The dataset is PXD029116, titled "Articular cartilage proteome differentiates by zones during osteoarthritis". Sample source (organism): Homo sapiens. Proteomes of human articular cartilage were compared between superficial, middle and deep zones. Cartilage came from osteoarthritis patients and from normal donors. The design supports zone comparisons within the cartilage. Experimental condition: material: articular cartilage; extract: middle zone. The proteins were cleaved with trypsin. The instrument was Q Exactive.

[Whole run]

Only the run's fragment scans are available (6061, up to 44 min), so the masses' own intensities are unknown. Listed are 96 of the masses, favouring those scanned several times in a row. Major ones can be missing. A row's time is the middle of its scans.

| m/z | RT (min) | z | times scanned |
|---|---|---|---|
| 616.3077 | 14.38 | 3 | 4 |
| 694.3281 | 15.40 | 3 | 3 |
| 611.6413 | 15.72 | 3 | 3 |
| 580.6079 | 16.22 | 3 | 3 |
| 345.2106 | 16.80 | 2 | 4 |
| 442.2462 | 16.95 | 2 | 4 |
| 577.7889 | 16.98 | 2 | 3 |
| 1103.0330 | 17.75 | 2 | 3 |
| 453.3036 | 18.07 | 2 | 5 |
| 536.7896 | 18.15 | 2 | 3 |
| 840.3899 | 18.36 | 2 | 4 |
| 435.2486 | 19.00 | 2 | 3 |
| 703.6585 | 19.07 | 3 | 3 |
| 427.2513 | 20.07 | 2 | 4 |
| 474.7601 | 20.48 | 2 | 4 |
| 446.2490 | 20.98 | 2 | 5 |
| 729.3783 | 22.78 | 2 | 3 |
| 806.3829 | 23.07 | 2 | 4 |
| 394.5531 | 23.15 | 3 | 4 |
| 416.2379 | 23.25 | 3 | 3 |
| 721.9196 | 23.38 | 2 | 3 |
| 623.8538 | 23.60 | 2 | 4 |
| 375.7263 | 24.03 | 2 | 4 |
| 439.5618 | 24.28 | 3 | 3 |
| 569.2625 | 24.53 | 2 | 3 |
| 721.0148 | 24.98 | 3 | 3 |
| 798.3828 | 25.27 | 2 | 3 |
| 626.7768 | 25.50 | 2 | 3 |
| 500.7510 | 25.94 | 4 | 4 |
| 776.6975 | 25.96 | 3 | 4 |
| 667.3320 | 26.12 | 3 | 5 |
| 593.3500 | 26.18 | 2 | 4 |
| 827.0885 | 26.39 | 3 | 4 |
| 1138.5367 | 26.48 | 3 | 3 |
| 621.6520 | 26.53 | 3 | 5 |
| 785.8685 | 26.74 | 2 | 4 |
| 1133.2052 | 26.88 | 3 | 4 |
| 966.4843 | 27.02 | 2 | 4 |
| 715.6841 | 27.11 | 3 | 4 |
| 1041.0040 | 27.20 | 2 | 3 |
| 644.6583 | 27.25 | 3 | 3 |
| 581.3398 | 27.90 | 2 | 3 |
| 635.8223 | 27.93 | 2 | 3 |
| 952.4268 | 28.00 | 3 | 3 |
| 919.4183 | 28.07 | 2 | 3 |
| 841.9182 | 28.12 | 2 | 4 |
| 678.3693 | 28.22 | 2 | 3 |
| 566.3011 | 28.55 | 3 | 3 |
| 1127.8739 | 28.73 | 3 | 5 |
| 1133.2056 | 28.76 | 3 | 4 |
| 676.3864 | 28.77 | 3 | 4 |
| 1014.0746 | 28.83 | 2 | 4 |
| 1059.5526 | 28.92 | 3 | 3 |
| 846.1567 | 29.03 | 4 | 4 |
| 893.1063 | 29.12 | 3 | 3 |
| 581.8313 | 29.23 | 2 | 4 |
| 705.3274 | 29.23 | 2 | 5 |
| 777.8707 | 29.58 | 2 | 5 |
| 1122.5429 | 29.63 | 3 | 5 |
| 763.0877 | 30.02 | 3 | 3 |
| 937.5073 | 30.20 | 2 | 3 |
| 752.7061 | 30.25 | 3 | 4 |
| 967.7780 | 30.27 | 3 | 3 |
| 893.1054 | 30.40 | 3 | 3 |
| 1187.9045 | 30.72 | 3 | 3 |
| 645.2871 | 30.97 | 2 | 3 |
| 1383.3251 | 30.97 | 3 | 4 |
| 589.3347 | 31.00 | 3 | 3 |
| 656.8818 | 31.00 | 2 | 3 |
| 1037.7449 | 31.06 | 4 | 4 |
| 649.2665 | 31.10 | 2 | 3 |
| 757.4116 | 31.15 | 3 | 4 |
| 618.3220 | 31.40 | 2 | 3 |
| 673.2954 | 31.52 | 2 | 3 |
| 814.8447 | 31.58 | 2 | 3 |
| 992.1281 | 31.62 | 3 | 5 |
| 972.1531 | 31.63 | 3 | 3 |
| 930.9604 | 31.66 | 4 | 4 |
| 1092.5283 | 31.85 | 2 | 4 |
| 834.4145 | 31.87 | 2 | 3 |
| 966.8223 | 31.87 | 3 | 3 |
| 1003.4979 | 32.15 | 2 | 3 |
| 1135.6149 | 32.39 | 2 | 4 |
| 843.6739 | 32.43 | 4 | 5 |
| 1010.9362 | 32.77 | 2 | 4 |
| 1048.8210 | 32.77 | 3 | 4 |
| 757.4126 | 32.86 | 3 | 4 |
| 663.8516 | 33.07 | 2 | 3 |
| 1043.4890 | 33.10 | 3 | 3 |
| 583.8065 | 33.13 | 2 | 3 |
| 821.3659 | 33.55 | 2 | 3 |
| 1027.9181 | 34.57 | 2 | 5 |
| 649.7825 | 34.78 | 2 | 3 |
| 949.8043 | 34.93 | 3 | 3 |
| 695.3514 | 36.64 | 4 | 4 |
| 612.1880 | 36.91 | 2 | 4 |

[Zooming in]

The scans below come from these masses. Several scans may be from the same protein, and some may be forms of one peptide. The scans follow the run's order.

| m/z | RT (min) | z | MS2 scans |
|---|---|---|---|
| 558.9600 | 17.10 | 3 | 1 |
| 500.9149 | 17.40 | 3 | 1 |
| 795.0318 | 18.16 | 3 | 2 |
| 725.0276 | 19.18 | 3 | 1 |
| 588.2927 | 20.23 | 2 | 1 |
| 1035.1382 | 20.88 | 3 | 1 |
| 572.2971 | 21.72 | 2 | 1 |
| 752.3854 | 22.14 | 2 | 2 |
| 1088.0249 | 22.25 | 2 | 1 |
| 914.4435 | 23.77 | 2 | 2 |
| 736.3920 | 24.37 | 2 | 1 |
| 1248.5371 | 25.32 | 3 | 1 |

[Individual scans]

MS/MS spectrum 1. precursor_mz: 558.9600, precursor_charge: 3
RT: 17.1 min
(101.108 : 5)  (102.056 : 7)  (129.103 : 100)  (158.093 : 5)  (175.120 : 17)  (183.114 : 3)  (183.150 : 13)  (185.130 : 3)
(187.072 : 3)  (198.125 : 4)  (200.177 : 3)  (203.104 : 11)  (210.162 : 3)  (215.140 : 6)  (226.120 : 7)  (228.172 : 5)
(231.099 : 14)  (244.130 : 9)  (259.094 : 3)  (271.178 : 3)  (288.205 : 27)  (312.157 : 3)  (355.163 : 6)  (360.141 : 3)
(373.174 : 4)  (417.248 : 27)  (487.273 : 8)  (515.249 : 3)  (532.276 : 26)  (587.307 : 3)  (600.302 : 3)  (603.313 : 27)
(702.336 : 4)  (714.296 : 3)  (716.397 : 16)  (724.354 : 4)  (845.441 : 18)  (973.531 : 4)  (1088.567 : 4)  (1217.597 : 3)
Marked peaks:
y1 +R: 175.120
y2 +L: 288.205
y3 +E: 417.248
y4 +N[Deamidated]: 532.276
y5 +A: 603.313
y6 +L: 716.397
y7 +E: 845.441
y8 +K: 973.531
y8++: 487.273
y9 +N[Deamidated]: 1088.567
y10 +E: 1217.597
y12++ +TE: 724.354
b2 +KV: 228.172
b5 +TEE: 587.307
b6 +N[Deamidated]: 702.336
y1-NH3: 158.093
y2-NH3: 271.178
y4-NH3: 515.249
y10-H2O++: 600.302
b2-H2O: 210.162
a1: 101.108
a2: 200.177
internal-LA: 185.130
internal-AN[Deamidated]: 187.072
internal-TE-CO: 203.104
internal-TE: 231.099
internal-N[Deamidated]K: 244.130
internal-EE: 259.094
internal-EN[Deamidated]K-H2O: 355.163
internal-TEE: 360.141
internal-EN[Deamidated]K: 373.174
Imm-E: 102.056
Best candidate: KVTEEN[Deamidated]KELAN[Deamidated]ELR (99%)
From: Thrombospondin-1 (THBS1, P07996)

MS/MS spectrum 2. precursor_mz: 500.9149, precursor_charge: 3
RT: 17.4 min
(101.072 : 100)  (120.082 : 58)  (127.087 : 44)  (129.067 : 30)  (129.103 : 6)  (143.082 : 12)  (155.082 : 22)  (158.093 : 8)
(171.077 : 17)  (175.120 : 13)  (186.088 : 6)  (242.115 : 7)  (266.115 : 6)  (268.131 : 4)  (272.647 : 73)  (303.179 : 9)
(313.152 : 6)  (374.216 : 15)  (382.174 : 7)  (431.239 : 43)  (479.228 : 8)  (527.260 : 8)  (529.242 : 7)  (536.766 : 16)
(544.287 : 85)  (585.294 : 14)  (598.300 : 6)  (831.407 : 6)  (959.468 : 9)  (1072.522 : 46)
Marked peaks:
y1 +R: 175.120
y3 +AG: 303.179
y4 +A: 374.216
y5 +G: 431.239
y6 +P[Oxidation]: 544.287
y6++: 272.647
b2 +GA: 129.067
y1-NH3: 158.093
y6-NH3: 527.260
y11-H2O: 959.468
y12-H2O: 1072.522
y12-H2O++: 536.766
y13-H2O++: 585.294
a2: 101.072
internal-GP-CO: 127.087
internal-AA: 143.082
internal-GP: 155.082
internal-P[Oxidation]G: 171.077
internal-QG: 186.088
internal-P[Oxidation]GA: 242.115
internal-GPP[Oxidation]: 268.131
internal-P[Oxidation]GAA: 313.152
Imm-F: 120.082
Best candidate: GAQGPP[Oxidation]GATGFP[Oxidation]GAAGR (35%)
From: Collagen alpha-1(II) chain (COL2A1, P02458), if the peptide is right

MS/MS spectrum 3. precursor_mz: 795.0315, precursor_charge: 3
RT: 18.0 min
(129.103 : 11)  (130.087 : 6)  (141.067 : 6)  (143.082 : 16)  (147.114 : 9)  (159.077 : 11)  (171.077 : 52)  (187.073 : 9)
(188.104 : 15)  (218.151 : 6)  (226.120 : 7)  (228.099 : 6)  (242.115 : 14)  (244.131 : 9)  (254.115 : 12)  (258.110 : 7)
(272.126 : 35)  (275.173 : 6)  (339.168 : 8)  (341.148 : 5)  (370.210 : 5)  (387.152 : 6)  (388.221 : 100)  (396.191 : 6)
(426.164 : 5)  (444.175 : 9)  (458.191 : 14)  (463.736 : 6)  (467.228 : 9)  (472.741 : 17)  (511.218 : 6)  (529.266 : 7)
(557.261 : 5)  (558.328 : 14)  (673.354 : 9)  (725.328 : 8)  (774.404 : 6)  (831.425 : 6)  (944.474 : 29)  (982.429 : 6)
Marked peaks:
y1 +K: 147.114
y2 +A: 218.151
y3 +G: 275.173
y4 +P[Oxidation]: 388.221
y6 +GI: 558.328
y7 +D: 673.354
y8 +T: 774.404
y9 +G: 831.425
y10 +P[Oxidation]: 944.474
y10++: 472.741
b2 +GE: 187.073
b5 +P[Oxidation]GT: 458.191
y1-H2O: 129.103
y1-NH3: 130.087
y4-H2O: 370.210
y10-H2O++: 463.736
a2: 159.077
a3: 272.126
internal-P[Oxidation]G-CO: 143.082
internal-P[Oxidation]G: 171.077
internal-GPA: 226.120
internal-NP[Oxidation]: 228.099
internal-P[Oxidation]GA: 242.115
internal-P[Oxidation]GS: 258.110
internal-P[Oxidation]GPA: 339.168
internal-P[Oxidation]GTD: 387.152
internal-P[Oxidation]GPAG: 396.191
internal-P[Oxidation]GTDG: 444.175
internal-P[Oxidation]GPAGA: 467.228
internal-P[Oxidation]GTDGI: 557.261
Best candidate: GEP[Oxidation]GTP[Oxidation]GSP[Oxidation]GPAGASGNP[Oxidation]GTDGIP[Oxidation]GAK (30%)
From: Collagen alpha-1(II) chain (COL2A1, P02458), if the peptide is right

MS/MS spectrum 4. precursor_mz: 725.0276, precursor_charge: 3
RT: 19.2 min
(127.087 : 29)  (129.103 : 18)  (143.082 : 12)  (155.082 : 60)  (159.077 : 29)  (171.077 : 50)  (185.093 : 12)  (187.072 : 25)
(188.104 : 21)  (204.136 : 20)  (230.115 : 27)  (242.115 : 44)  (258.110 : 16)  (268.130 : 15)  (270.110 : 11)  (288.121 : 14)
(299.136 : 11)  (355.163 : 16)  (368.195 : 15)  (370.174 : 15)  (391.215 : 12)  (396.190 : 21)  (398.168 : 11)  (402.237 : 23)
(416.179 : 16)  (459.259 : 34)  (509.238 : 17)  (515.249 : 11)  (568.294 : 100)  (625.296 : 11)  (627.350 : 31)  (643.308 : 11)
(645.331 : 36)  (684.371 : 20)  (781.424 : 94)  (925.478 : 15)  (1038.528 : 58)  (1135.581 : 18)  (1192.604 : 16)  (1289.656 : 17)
Marked peaks:
y2 +GK: 204.136
y4 +PT: 402.237
y5 +G: 459.259
y7 +PA: 627.350
y8 +G: 684.371
y9 +P: 781.424
y9++: 391.215
y11 +GS: 925.478
y12 +P[Oxidation]: 1038.528
y13 +P: 1135.581
y13++: 568.294
y14 +G: 1192.604
y15 +P: 1289.656
y15++: 645.331
b2 +GE: 187.072
b3 +T: 288.121
b5 +GA: 416.179
b6 +V: 515.249
b8 +GA: 643.308
y1-H2O: 129.103
b3-H2O: 270.110
b5-H2O: 398.168
b8-H2O: 625.296
a2: 159.077
internal-PG-CO: 127.087
internal-P[Oxidation]G-CO: 143.082
internal-PG: 155.082
internal-P[Oxidation]G: 171.077
internal-AP[Oxidation]: 185.093
internal-TGA: 230.115
internal-GAP[Oxidation]: 242.115
internal-P[Oxidation]GS: 258.110
internal-GPP[Oxidation]: 268.130
internal-GAP[Oxidation]G: 299.136
internal-PP[Oxidation]GS: 355.163
internal-P[Oxidation]GAPG: 396.190
internal-PGPP[Oxidation]GS: 509.238
Best candidate: GETGAVGAP[Oxidation]GAPGPP[Oxidation]GSPGPAGPTGK (70%)
From: Collagen alpha-1(II) chain (COL2A1, P02458), if the peptide is right

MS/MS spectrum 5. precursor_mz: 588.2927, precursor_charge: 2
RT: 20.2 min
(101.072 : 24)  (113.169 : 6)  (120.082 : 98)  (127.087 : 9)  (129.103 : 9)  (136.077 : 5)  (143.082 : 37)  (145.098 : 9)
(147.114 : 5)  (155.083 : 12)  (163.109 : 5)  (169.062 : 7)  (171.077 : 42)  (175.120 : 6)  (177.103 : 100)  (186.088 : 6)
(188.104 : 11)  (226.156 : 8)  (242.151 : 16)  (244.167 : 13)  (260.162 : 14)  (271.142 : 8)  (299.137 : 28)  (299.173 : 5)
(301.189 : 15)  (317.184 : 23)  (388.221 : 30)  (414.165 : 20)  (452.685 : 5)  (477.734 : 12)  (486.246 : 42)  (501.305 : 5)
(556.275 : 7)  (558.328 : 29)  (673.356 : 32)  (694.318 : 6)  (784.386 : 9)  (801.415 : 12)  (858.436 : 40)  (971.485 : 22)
Marked peaks:
y1 +K: 147.114
y2 +P[Oxidation]: 260.162
y3 +G: 317.184
y4 +A: 388.221
y5 +L: 501.305
y6 +G: 558.328
y7 +D: 673.356
y8 +Q: 801.415
y9 +G: 858.436
y10 +P[Oxidation]: 971.485
y10++: 486.246
y1-H2O: 129.103
y2-H2O: 242.151
y3-H2O: 299.173
y8-NH3: 784.386
y10-NH3++: 477.734
a2: 177.103
internal-P[Oxidation]G-CO: 143.082
internal-P[Oxidation]G: 171.077
internal-GQ: 186.088
internal-P[Oxidation]GQ: 299.137
internal-P[Oxidation]GQD: 414.165
Imm-Q: 101.072
Imm-F: 120.082
Best candidate: GFP[Oxidation]GQDGLAGP[Oxidation]K (75%)
From: Collagen alpha-1(II) chain (COL2A1, P02458), if the peptide is right

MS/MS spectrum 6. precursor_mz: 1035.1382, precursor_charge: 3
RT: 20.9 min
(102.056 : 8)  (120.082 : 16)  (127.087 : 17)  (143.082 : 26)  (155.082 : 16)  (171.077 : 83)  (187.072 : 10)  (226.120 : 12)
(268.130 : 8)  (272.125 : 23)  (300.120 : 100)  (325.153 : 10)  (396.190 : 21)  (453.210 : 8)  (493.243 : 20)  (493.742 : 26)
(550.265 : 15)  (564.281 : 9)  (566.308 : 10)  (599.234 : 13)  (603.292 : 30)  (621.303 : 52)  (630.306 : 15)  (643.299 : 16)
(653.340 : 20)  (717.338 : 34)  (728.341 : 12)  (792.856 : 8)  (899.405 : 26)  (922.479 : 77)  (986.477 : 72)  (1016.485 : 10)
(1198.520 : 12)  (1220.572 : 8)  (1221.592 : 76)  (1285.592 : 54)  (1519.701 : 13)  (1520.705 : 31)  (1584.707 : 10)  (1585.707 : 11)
Marked peaks:
y6: 630.306
y7 +S: 717.338
y10 +P[Oxidation]GV: 986.477
y10++: 493.742
y13 +P[Oxidation]GE: 1285.592
y13++: 643.299
y16 +P[Oxidation]GE: 1584.707
y16++: 792.856
b2 +GP: 155.082
b3 +P[Oxidation]: 268.130
b4 +G: 325.153
b6 +PA: 493.243
b7 +G: 550.265
b8 +A: 621.303
b12: 1016.485
b14 +GF: 1220.572
b17 +QGN: 1519.701
b8-H2O: 603.292
a2: 127.087
internal-P[Oxidation]G-CO: 143.082
internal-P[Oxidation]G: 171.077
internal-GE: 187.072
internal-PQ: 226.120
internal-P[Oxidation]GE: 300.120
internal-P[Oxidation]GPQ: 396.190
internal-P[Oxidation]GPQG: 453.210
internal-P[Oxidation]GEP[Oxidation]GE: 599.234
Imm-E: 102.056
Imm-F: 120.082
y16 iso1: 1585.707
Best candidate: GPP[Oxidation]GPAGAP[Oxidation]GPQGFQGNP[Oxidation]GEP[Oxidation]GEP[Oxidation]GVSGP[Oxidation]MGPR (35%)
From: Collagen alpha-1(II) chain (COL2A1, P02458), if the peptide is right

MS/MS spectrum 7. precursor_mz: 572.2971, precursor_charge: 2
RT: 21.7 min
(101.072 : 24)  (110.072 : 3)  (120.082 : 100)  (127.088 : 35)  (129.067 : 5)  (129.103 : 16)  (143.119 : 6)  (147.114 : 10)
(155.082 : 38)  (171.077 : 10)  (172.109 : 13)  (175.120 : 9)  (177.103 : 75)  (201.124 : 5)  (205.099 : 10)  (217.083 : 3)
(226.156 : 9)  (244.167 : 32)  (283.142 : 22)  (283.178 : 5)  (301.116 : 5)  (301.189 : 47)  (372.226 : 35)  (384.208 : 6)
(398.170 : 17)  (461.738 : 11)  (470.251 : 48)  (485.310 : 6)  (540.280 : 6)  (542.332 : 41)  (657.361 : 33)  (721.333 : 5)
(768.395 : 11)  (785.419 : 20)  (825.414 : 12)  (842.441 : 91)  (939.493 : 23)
Marked peaks:
y1 +K: 147.114
y2 +P: 244.167
y3 +G: 301.189
y4 +A: 372.226
y5 +L: 485.310
y6 +G: 542.332
y7 +D: 657.361
y8 +Q: 785.419
y9 +G: 842.441
y10 +P: 939.493
y10++: 470.251
b2 +GF: 205.099
y1-H2O: 129.103
y2-H2O: 226.156
y3-H2O: 283.178
y8-NH3: 768.395
y8-H2O++: 384.208
y9-NH3: 825.414
y10-NH3++: 461.738
a2: 177.103
internal-PG-CO: 127.088
internal-AG: 129.067
internal-PG: 155.082
internal-PGQ: 283.142
internal-GQD: 301.116
internal-PGQD: 398.170
Imm-Q: 101.072
Imm-F: 120.082
Best candidate: GFPGQDGLAGPK (99%)
From: Collagen alpha-1(II) chain (COL2A1, P02458)

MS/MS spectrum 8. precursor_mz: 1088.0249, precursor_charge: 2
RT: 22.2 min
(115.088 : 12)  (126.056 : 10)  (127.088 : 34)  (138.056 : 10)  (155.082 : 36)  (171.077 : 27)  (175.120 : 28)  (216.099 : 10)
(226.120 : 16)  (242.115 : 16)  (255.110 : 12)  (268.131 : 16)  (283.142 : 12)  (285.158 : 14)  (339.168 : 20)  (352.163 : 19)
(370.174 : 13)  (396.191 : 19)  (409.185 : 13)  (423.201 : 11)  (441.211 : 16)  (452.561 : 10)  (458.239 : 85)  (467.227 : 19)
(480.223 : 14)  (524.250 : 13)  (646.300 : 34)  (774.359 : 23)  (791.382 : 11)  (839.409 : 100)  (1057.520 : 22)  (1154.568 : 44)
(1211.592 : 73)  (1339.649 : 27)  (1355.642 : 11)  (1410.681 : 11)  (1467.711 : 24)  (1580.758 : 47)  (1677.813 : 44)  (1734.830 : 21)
Marked peaks:
y1 +R: 175.120
y4 +PGE: 458.239
y6 +GM: 646.300
y7 +Q: 774.359
y10 +P[Oxidation]GL: 1057.520
y11 +P: 1154.568
y12 +G: 1211.592
y13 +Q: 1339.649
y14 +A: 1410.681
y15 +G: 1467.711
y16 +P[Oxidation]: 1580.758
y17 +P: 1677.813
y17++: 839.409
y18 +G: 1734.830
b3 +GAS: 216.099
b5 +GP: 370.174
b6 +A: 441.211
b4-H2O: 255.110
b5-H2O: 352.163
b6-H2O: 423.201
b7-H2O: 480.223
internal-GP-CO: 127.088
internal-GP: 155.082
internal-P[Oxidation]G: 171.077
internal-GPA: 226.120
internal-SGP: 242.115
internal-GPP[Oxidation]: 268.131
internal-QGP: 283.142
internal-AGPP[Oxidation]: 339.168
internal-QGPP[Oxidation]: 396.191
internal-PP[Oxidation]GAQ: 467.227
internal-PP[Oxidation]GAQG: 524.250
Best candidate: GASGPAGPP[Oxidation]GAQGPP[Oxidation]GLQGMPGER (75%)
From: Collagen alpha-1(II) chain (COL2A1, P02458), if the peptide is right

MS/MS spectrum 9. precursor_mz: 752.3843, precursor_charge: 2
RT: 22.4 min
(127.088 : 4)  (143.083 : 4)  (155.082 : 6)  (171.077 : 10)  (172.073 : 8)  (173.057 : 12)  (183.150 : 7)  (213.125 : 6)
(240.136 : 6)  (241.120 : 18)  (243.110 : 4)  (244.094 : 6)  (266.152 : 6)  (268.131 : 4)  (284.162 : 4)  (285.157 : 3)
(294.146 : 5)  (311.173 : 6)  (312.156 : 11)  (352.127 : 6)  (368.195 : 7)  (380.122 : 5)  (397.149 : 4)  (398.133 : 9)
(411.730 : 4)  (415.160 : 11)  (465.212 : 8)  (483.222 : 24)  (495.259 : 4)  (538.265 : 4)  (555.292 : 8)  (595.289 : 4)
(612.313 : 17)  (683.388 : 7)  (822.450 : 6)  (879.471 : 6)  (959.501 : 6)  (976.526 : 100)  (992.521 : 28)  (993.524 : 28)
Marked peaks:
y5: 555.292
y6 +G: 612.313
y8 +PI: 822.450
y8++: 411.730
y9 +G: 879.471
y10 +P: 976.526
b2 +DG: 173.057
b3 +A: 244.094
b5 +NG: 415.160
y5-NH3: 538.265
y6-NH3: 595.289
y10-NH3: 959.501
b5-H2O: 397.149
b5-NH3: 398.133
internal-PG-CO: 127.088
internal-P[Oxidation]G-CO: 143.083
internal-PG: 155.082
internal-P[Oxidation]G: 171.077
internal-NG: 172.073
internal-GAN: 243.110
internal-GPP[Oxidation]: 268.131
internal-NGI: 285.157
Best candidate: DGANGIPGPIGPP[Oxidation]GP[Oxidation]R (35%) or DGANGIPGPIGP[Oxidation]P[Oxidation]GPR (35%)
From: Collagen alpha-1(II) chain (COL2A1, P02458), if the peptide is right

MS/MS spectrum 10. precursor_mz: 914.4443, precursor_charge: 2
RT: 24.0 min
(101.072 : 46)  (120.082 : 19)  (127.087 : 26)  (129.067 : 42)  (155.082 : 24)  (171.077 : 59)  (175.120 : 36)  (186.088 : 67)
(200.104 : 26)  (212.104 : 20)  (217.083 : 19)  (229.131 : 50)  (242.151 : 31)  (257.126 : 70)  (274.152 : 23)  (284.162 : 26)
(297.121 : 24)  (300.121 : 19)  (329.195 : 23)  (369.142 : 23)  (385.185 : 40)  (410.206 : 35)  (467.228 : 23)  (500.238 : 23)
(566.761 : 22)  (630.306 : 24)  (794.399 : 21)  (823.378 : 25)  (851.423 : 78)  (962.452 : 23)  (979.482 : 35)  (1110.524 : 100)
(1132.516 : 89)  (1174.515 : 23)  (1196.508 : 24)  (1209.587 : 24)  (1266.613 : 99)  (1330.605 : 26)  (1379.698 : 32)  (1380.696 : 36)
Marked peaks:
y1 +R: 175.120
y3 +GP: 329.195
y6 +GP[Oxidation]M: 630.306
y11: 1174.515
y13 +GV: 1330.605
b2 +AG: 129.067
b3 +G: 186.088
b4 +A: 257.126
b5 +Q: 385.185
a2: 101.072
a4: 229.131
Best candidate: AGGAQLGVMQGPMGP[Oxidation]MGPR (30%) or AGGAQLGVMQGPMGPM[Oxidation]GPR (25%) or AGGAQLGVM[Oxidation]QGPMGPMGPR (10%)
From: Collagen alpha-1(II) chain (COL2A1, P02458), if the peptide is right

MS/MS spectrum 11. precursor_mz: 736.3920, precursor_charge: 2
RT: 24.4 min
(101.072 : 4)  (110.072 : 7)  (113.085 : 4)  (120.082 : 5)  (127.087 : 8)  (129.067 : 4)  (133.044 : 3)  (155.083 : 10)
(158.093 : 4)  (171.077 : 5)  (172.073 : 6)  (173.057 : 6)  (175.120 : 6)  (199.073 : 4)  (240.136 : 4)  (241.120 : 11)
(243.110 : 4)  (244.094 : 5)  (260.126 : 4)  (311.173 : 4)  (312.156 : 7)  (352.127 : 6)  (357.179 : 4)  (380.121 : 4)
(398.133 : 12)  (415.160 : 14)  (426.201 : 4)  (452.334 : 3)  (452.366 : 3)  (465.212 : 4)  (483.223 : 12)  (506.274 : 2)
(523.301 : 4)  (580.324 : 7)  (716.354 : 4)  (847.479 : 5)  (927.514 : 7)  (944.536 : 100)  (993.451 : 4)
Marked peaks:
y1 +R: 175.120
y5: 523.301
y6 +G: 580.324
y9 +GPI: 847.479
y10 +P: 944.536
b2 +DG: 173.057
b3 +A: 244.094
b5 +NG: 415.160
y1-NH3: 158.093
y5-NH3: 506.274
y10-NH3: 927.514
b5-NH3: 398.133
internal-GA-CO: 101.072
internal-PG-CO: 127.087
internal-GA: 129.067
internal-PG: 155.083
internal-NG: 172.073
internal-GAN: 243.110
Best candidate: DGANGIPGPIGPPGPR (99%)
From: Collagen alpha-1(II) chain (COL2A1, P02458)

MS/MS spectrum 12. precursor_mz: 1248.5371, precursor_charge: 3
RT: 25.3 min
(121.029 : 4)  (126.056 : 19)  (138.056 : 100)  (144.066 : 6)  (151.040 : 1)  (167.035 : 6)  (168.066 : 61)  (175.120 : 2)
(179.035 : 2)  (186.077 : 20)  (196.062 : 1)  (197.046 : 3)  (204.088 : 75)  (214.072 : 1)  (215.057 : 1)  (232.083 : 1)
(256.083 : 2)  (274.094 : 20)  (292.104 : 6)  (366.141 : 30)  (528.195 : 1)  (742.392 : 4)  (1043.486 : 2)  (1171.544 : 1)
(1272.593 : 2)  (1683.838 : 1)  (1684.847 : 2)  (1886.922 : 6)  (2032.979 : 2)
Marked peaks:
y1 +R: 175.120
y5: 742.392
y8 +GED: 1043.486
y9 +Q: 1171.544
y10 +T: 1272.593
HexNAc fragment oxonium: 138.056
HexNAc fragment oxonium: 144.066
HexNAc-2H2O oxonium: 168.066
HexNAc-H2O oxonium: 186.077
HexNAc oxonium: 204.088
NeuAc-H2O oxonium: 274.094
NeuAc oxonium: 292.104
HexHexNAc oxonium: 366.141
Hex2HexNAc oxonium: 528.195
Y0: 1683.838
Y1: 1886.922
Y1+Fuc: 2032.979
Y0 iso1: 1684.847
Best candidate: LANLTQGEDQYYLR carrying about 2060 Da of N-glycan of unsettled composition (90%)
From: Clusterin (CLU, P10909)

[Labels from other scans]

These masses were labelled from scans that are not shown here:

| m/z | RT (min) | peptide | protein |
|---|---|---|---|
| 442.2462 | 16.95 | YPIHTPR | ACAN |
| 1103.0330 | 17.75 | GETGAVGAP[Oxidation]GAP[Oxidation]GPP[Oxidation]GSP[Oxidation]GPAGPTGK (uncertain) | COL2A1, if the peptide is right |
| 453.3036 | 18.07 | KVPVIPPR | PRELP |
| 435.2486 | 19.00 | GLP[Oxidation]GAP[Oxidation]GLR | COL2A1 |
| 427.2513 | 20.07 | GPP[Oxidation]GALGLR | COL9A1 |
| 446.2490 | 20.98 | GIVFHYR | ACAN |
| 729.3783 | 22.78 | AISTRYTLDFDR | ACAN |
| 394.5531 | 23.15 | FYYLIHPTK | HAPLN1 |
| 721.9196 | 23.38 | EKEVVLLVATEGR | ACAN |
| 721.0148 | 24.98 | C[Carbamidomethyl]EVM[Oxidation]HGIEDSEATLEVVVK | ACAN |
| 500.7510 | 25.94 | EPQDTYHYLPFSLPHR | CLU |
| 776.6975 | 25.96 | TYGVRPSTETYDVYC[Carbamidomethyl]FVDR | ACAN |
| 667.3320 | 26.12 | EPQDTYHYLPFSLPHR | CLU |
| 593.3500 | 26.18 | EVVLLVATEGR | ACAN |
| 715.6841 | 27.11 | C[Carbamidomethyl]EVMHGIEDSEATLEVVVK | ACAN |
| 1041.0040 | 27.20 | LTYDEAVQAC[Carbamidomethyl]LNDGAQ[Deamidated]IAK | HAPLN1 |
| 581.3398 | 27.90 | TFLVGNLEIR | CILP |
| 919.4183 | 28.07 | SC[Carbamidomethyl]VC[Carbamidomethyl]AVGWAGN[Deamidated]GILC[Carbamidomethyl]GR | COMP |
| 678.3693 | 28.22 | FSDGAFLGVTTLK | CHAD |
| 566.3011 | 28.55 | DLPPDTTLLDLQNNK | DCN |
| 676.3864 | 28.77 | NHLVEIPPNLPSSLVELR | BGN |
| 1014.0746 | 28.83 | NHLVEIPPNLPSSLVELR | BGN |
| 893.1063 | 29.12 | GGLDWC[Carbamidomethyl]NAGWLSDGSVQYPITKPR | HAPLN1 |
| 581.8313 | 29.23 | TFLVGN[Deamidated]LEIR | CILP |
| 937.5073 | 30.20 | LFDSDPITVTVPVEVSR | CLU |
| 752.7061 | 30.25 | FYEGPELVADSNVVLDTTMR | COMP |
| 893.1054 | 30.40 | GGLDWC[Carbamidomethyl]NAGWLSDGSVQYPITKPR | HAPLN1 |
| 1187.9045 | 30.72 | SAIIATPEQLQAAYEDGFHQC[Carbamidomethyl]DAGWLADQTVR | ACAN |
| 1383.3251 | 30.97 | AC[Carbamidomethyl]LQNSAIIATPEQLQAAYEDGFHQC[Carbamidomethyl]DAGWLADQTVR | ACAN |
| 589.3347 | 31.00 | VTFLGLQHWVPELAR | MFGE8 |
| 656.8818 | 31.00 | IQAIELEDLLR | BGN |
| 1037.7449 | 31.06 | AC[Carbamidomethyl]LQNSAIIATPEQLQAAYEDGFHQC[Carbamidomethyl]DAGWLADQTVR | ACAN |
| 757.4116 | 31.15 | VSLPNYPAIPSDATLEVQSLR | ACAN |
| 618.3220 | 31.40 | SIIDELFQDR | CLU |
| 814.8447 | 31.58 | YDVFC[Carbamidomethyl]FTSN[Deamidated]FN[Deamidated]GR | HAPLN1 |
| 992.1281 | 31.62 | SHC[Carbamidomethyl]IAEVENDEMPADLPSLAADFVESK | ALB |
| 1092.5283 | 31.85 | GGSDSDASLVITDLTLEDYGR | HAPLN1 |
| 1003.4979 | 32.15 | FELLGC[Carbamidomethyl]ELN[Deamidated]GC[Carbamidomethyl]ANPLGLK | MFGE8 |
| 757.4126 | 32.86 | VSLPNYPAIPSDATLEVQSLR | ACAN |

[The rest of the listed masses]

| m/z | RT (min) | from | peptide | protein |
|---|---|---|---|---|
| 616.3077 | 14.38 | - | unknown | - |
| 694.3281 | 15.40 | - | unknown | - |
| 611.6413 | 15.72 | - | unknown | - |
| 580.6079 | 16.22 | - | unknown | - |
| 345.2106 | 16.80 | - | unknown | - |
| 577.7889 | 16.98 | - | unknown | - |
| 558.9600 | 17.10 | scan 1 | KVTEEN[Deamidated]KELAN[Deamidated]ELR | THBS1 |
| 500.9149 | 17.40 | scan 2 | GAQGPP[Oxidation]GATGFP[Oxidation]GAAGR (only a guess) | COL2A1, if the peptide is right |
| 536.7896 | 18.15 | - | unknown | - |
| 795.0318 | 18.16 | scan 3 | GEP[Oxidation]GTP[Oxidation]GSP[Oxidation]GPAGASGNP[Oxidation]GTDGIP[Oxidation]GAK (only a guess) | COL2A1, if the peptide is right |
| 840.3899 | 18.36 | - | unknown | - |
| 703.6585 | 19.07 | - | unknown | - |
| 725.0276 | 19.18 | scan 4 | GETGAVGAP[Oxidation]GAPGPP[Oxidation]GSPGPAGPTGK (uncertain) | COL2A1, if the peptide is right |
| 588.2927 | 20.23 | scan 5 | GFP[Oxidation]GQDGLAGP[Oxidation]K (uncertain) | COL2A1, if the peptide is right |
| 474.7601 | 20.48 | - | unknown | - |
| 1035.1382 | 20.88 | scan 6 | GPP[Oxidation]GPAGAP[Oxidation]GPQGFQGNP[Oxidation]GEP[Oxidation]GEP[Oxidation]GVSGP[Oxidation]MGPR (only a guess) | COL2A1, if the peptide is right |
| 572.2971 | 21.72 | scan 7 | GFPGQDGLAGPK | COL2A1 |
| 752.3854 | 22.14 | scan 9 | DGANGIPGPIGPP[Oxidation]GP[Oxidation]R (only a guess) | COL2A1, if the peptide is right |
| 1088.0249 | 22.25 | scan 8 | GASGPAGPP[Oxidation]GAQGPP[Oxidation]GLQGMPGER (uncertain) | COL2A1, if the peptide is right |
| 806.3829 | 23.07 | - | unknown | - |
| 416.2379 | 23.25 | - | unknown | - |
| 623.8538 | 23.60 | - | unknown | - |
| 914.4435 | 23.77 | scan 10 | AGGAQLGVMQGPMGP[Oxidation]MGPR (only a guess) | COL2A1, if the peptide is right |
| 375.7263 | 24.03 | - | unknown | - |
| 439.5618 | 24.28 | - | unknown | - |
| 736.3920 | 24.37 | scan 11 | DGANGIPGPIGPPGPR | COL2A1 |
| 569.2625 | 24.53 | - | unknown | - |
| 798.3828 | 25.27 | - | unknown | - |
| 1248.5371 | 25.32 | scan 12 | LANLTQGEDQYYLR with an N-glycan of about 2060 Da, composition not settled | CLU |
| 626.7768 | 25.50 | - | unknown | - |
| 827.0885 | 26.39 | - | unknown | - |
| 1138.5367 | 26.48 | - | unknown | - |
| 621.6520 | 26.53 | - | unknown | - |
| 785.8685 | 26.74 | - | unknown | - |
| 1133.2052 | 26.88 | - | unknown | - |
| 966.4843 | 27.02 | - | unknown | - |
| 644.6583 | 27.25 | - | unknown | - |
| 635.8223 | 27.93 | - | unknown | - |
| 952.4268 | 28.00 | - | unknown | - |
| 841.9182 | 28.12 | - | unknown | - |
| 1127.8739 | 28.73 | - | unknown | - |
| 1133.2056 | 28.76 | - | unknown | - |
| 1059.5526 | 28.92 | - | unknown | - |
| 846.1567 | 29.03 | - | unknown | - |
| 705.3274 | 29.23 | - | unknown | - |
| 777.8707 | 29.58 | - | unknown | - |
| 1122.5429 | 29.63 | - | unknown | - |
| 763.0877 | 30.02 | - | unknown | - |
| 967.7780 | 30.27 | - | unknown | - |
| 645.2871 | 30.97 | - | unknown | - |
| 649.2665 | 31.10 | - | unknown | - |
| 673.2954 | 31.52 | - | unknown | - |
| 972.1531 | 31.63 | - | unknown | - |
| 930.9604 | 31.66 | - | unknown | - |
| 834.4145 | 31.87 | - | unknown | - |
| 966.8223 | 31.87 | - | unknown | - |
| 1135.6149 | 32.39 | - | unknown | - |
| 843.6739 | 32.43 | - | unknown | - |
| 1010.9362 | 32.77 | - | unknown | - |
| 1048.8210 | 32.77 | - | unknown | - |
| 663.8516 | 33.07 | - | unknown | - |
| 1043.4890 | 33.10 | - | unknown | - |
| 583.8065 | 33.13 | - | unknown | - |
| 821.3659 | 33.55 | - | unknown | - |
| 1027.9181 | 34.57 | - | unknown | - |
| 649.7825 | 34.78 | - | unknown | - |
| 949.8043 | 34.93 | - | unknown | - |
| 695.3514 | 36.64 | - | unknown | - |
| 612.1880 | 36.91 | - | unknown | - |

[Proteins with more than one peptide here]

- Scans 7 and 11: 2 peptides of Collagen alpha-1(II) chain (COL2A1, P02458). These scans cover residues 516-527 and 1175-1190 of its 1487 residues. Scans 2, 3, 4, 5, 6, 8, 9 and 10 may belong here too.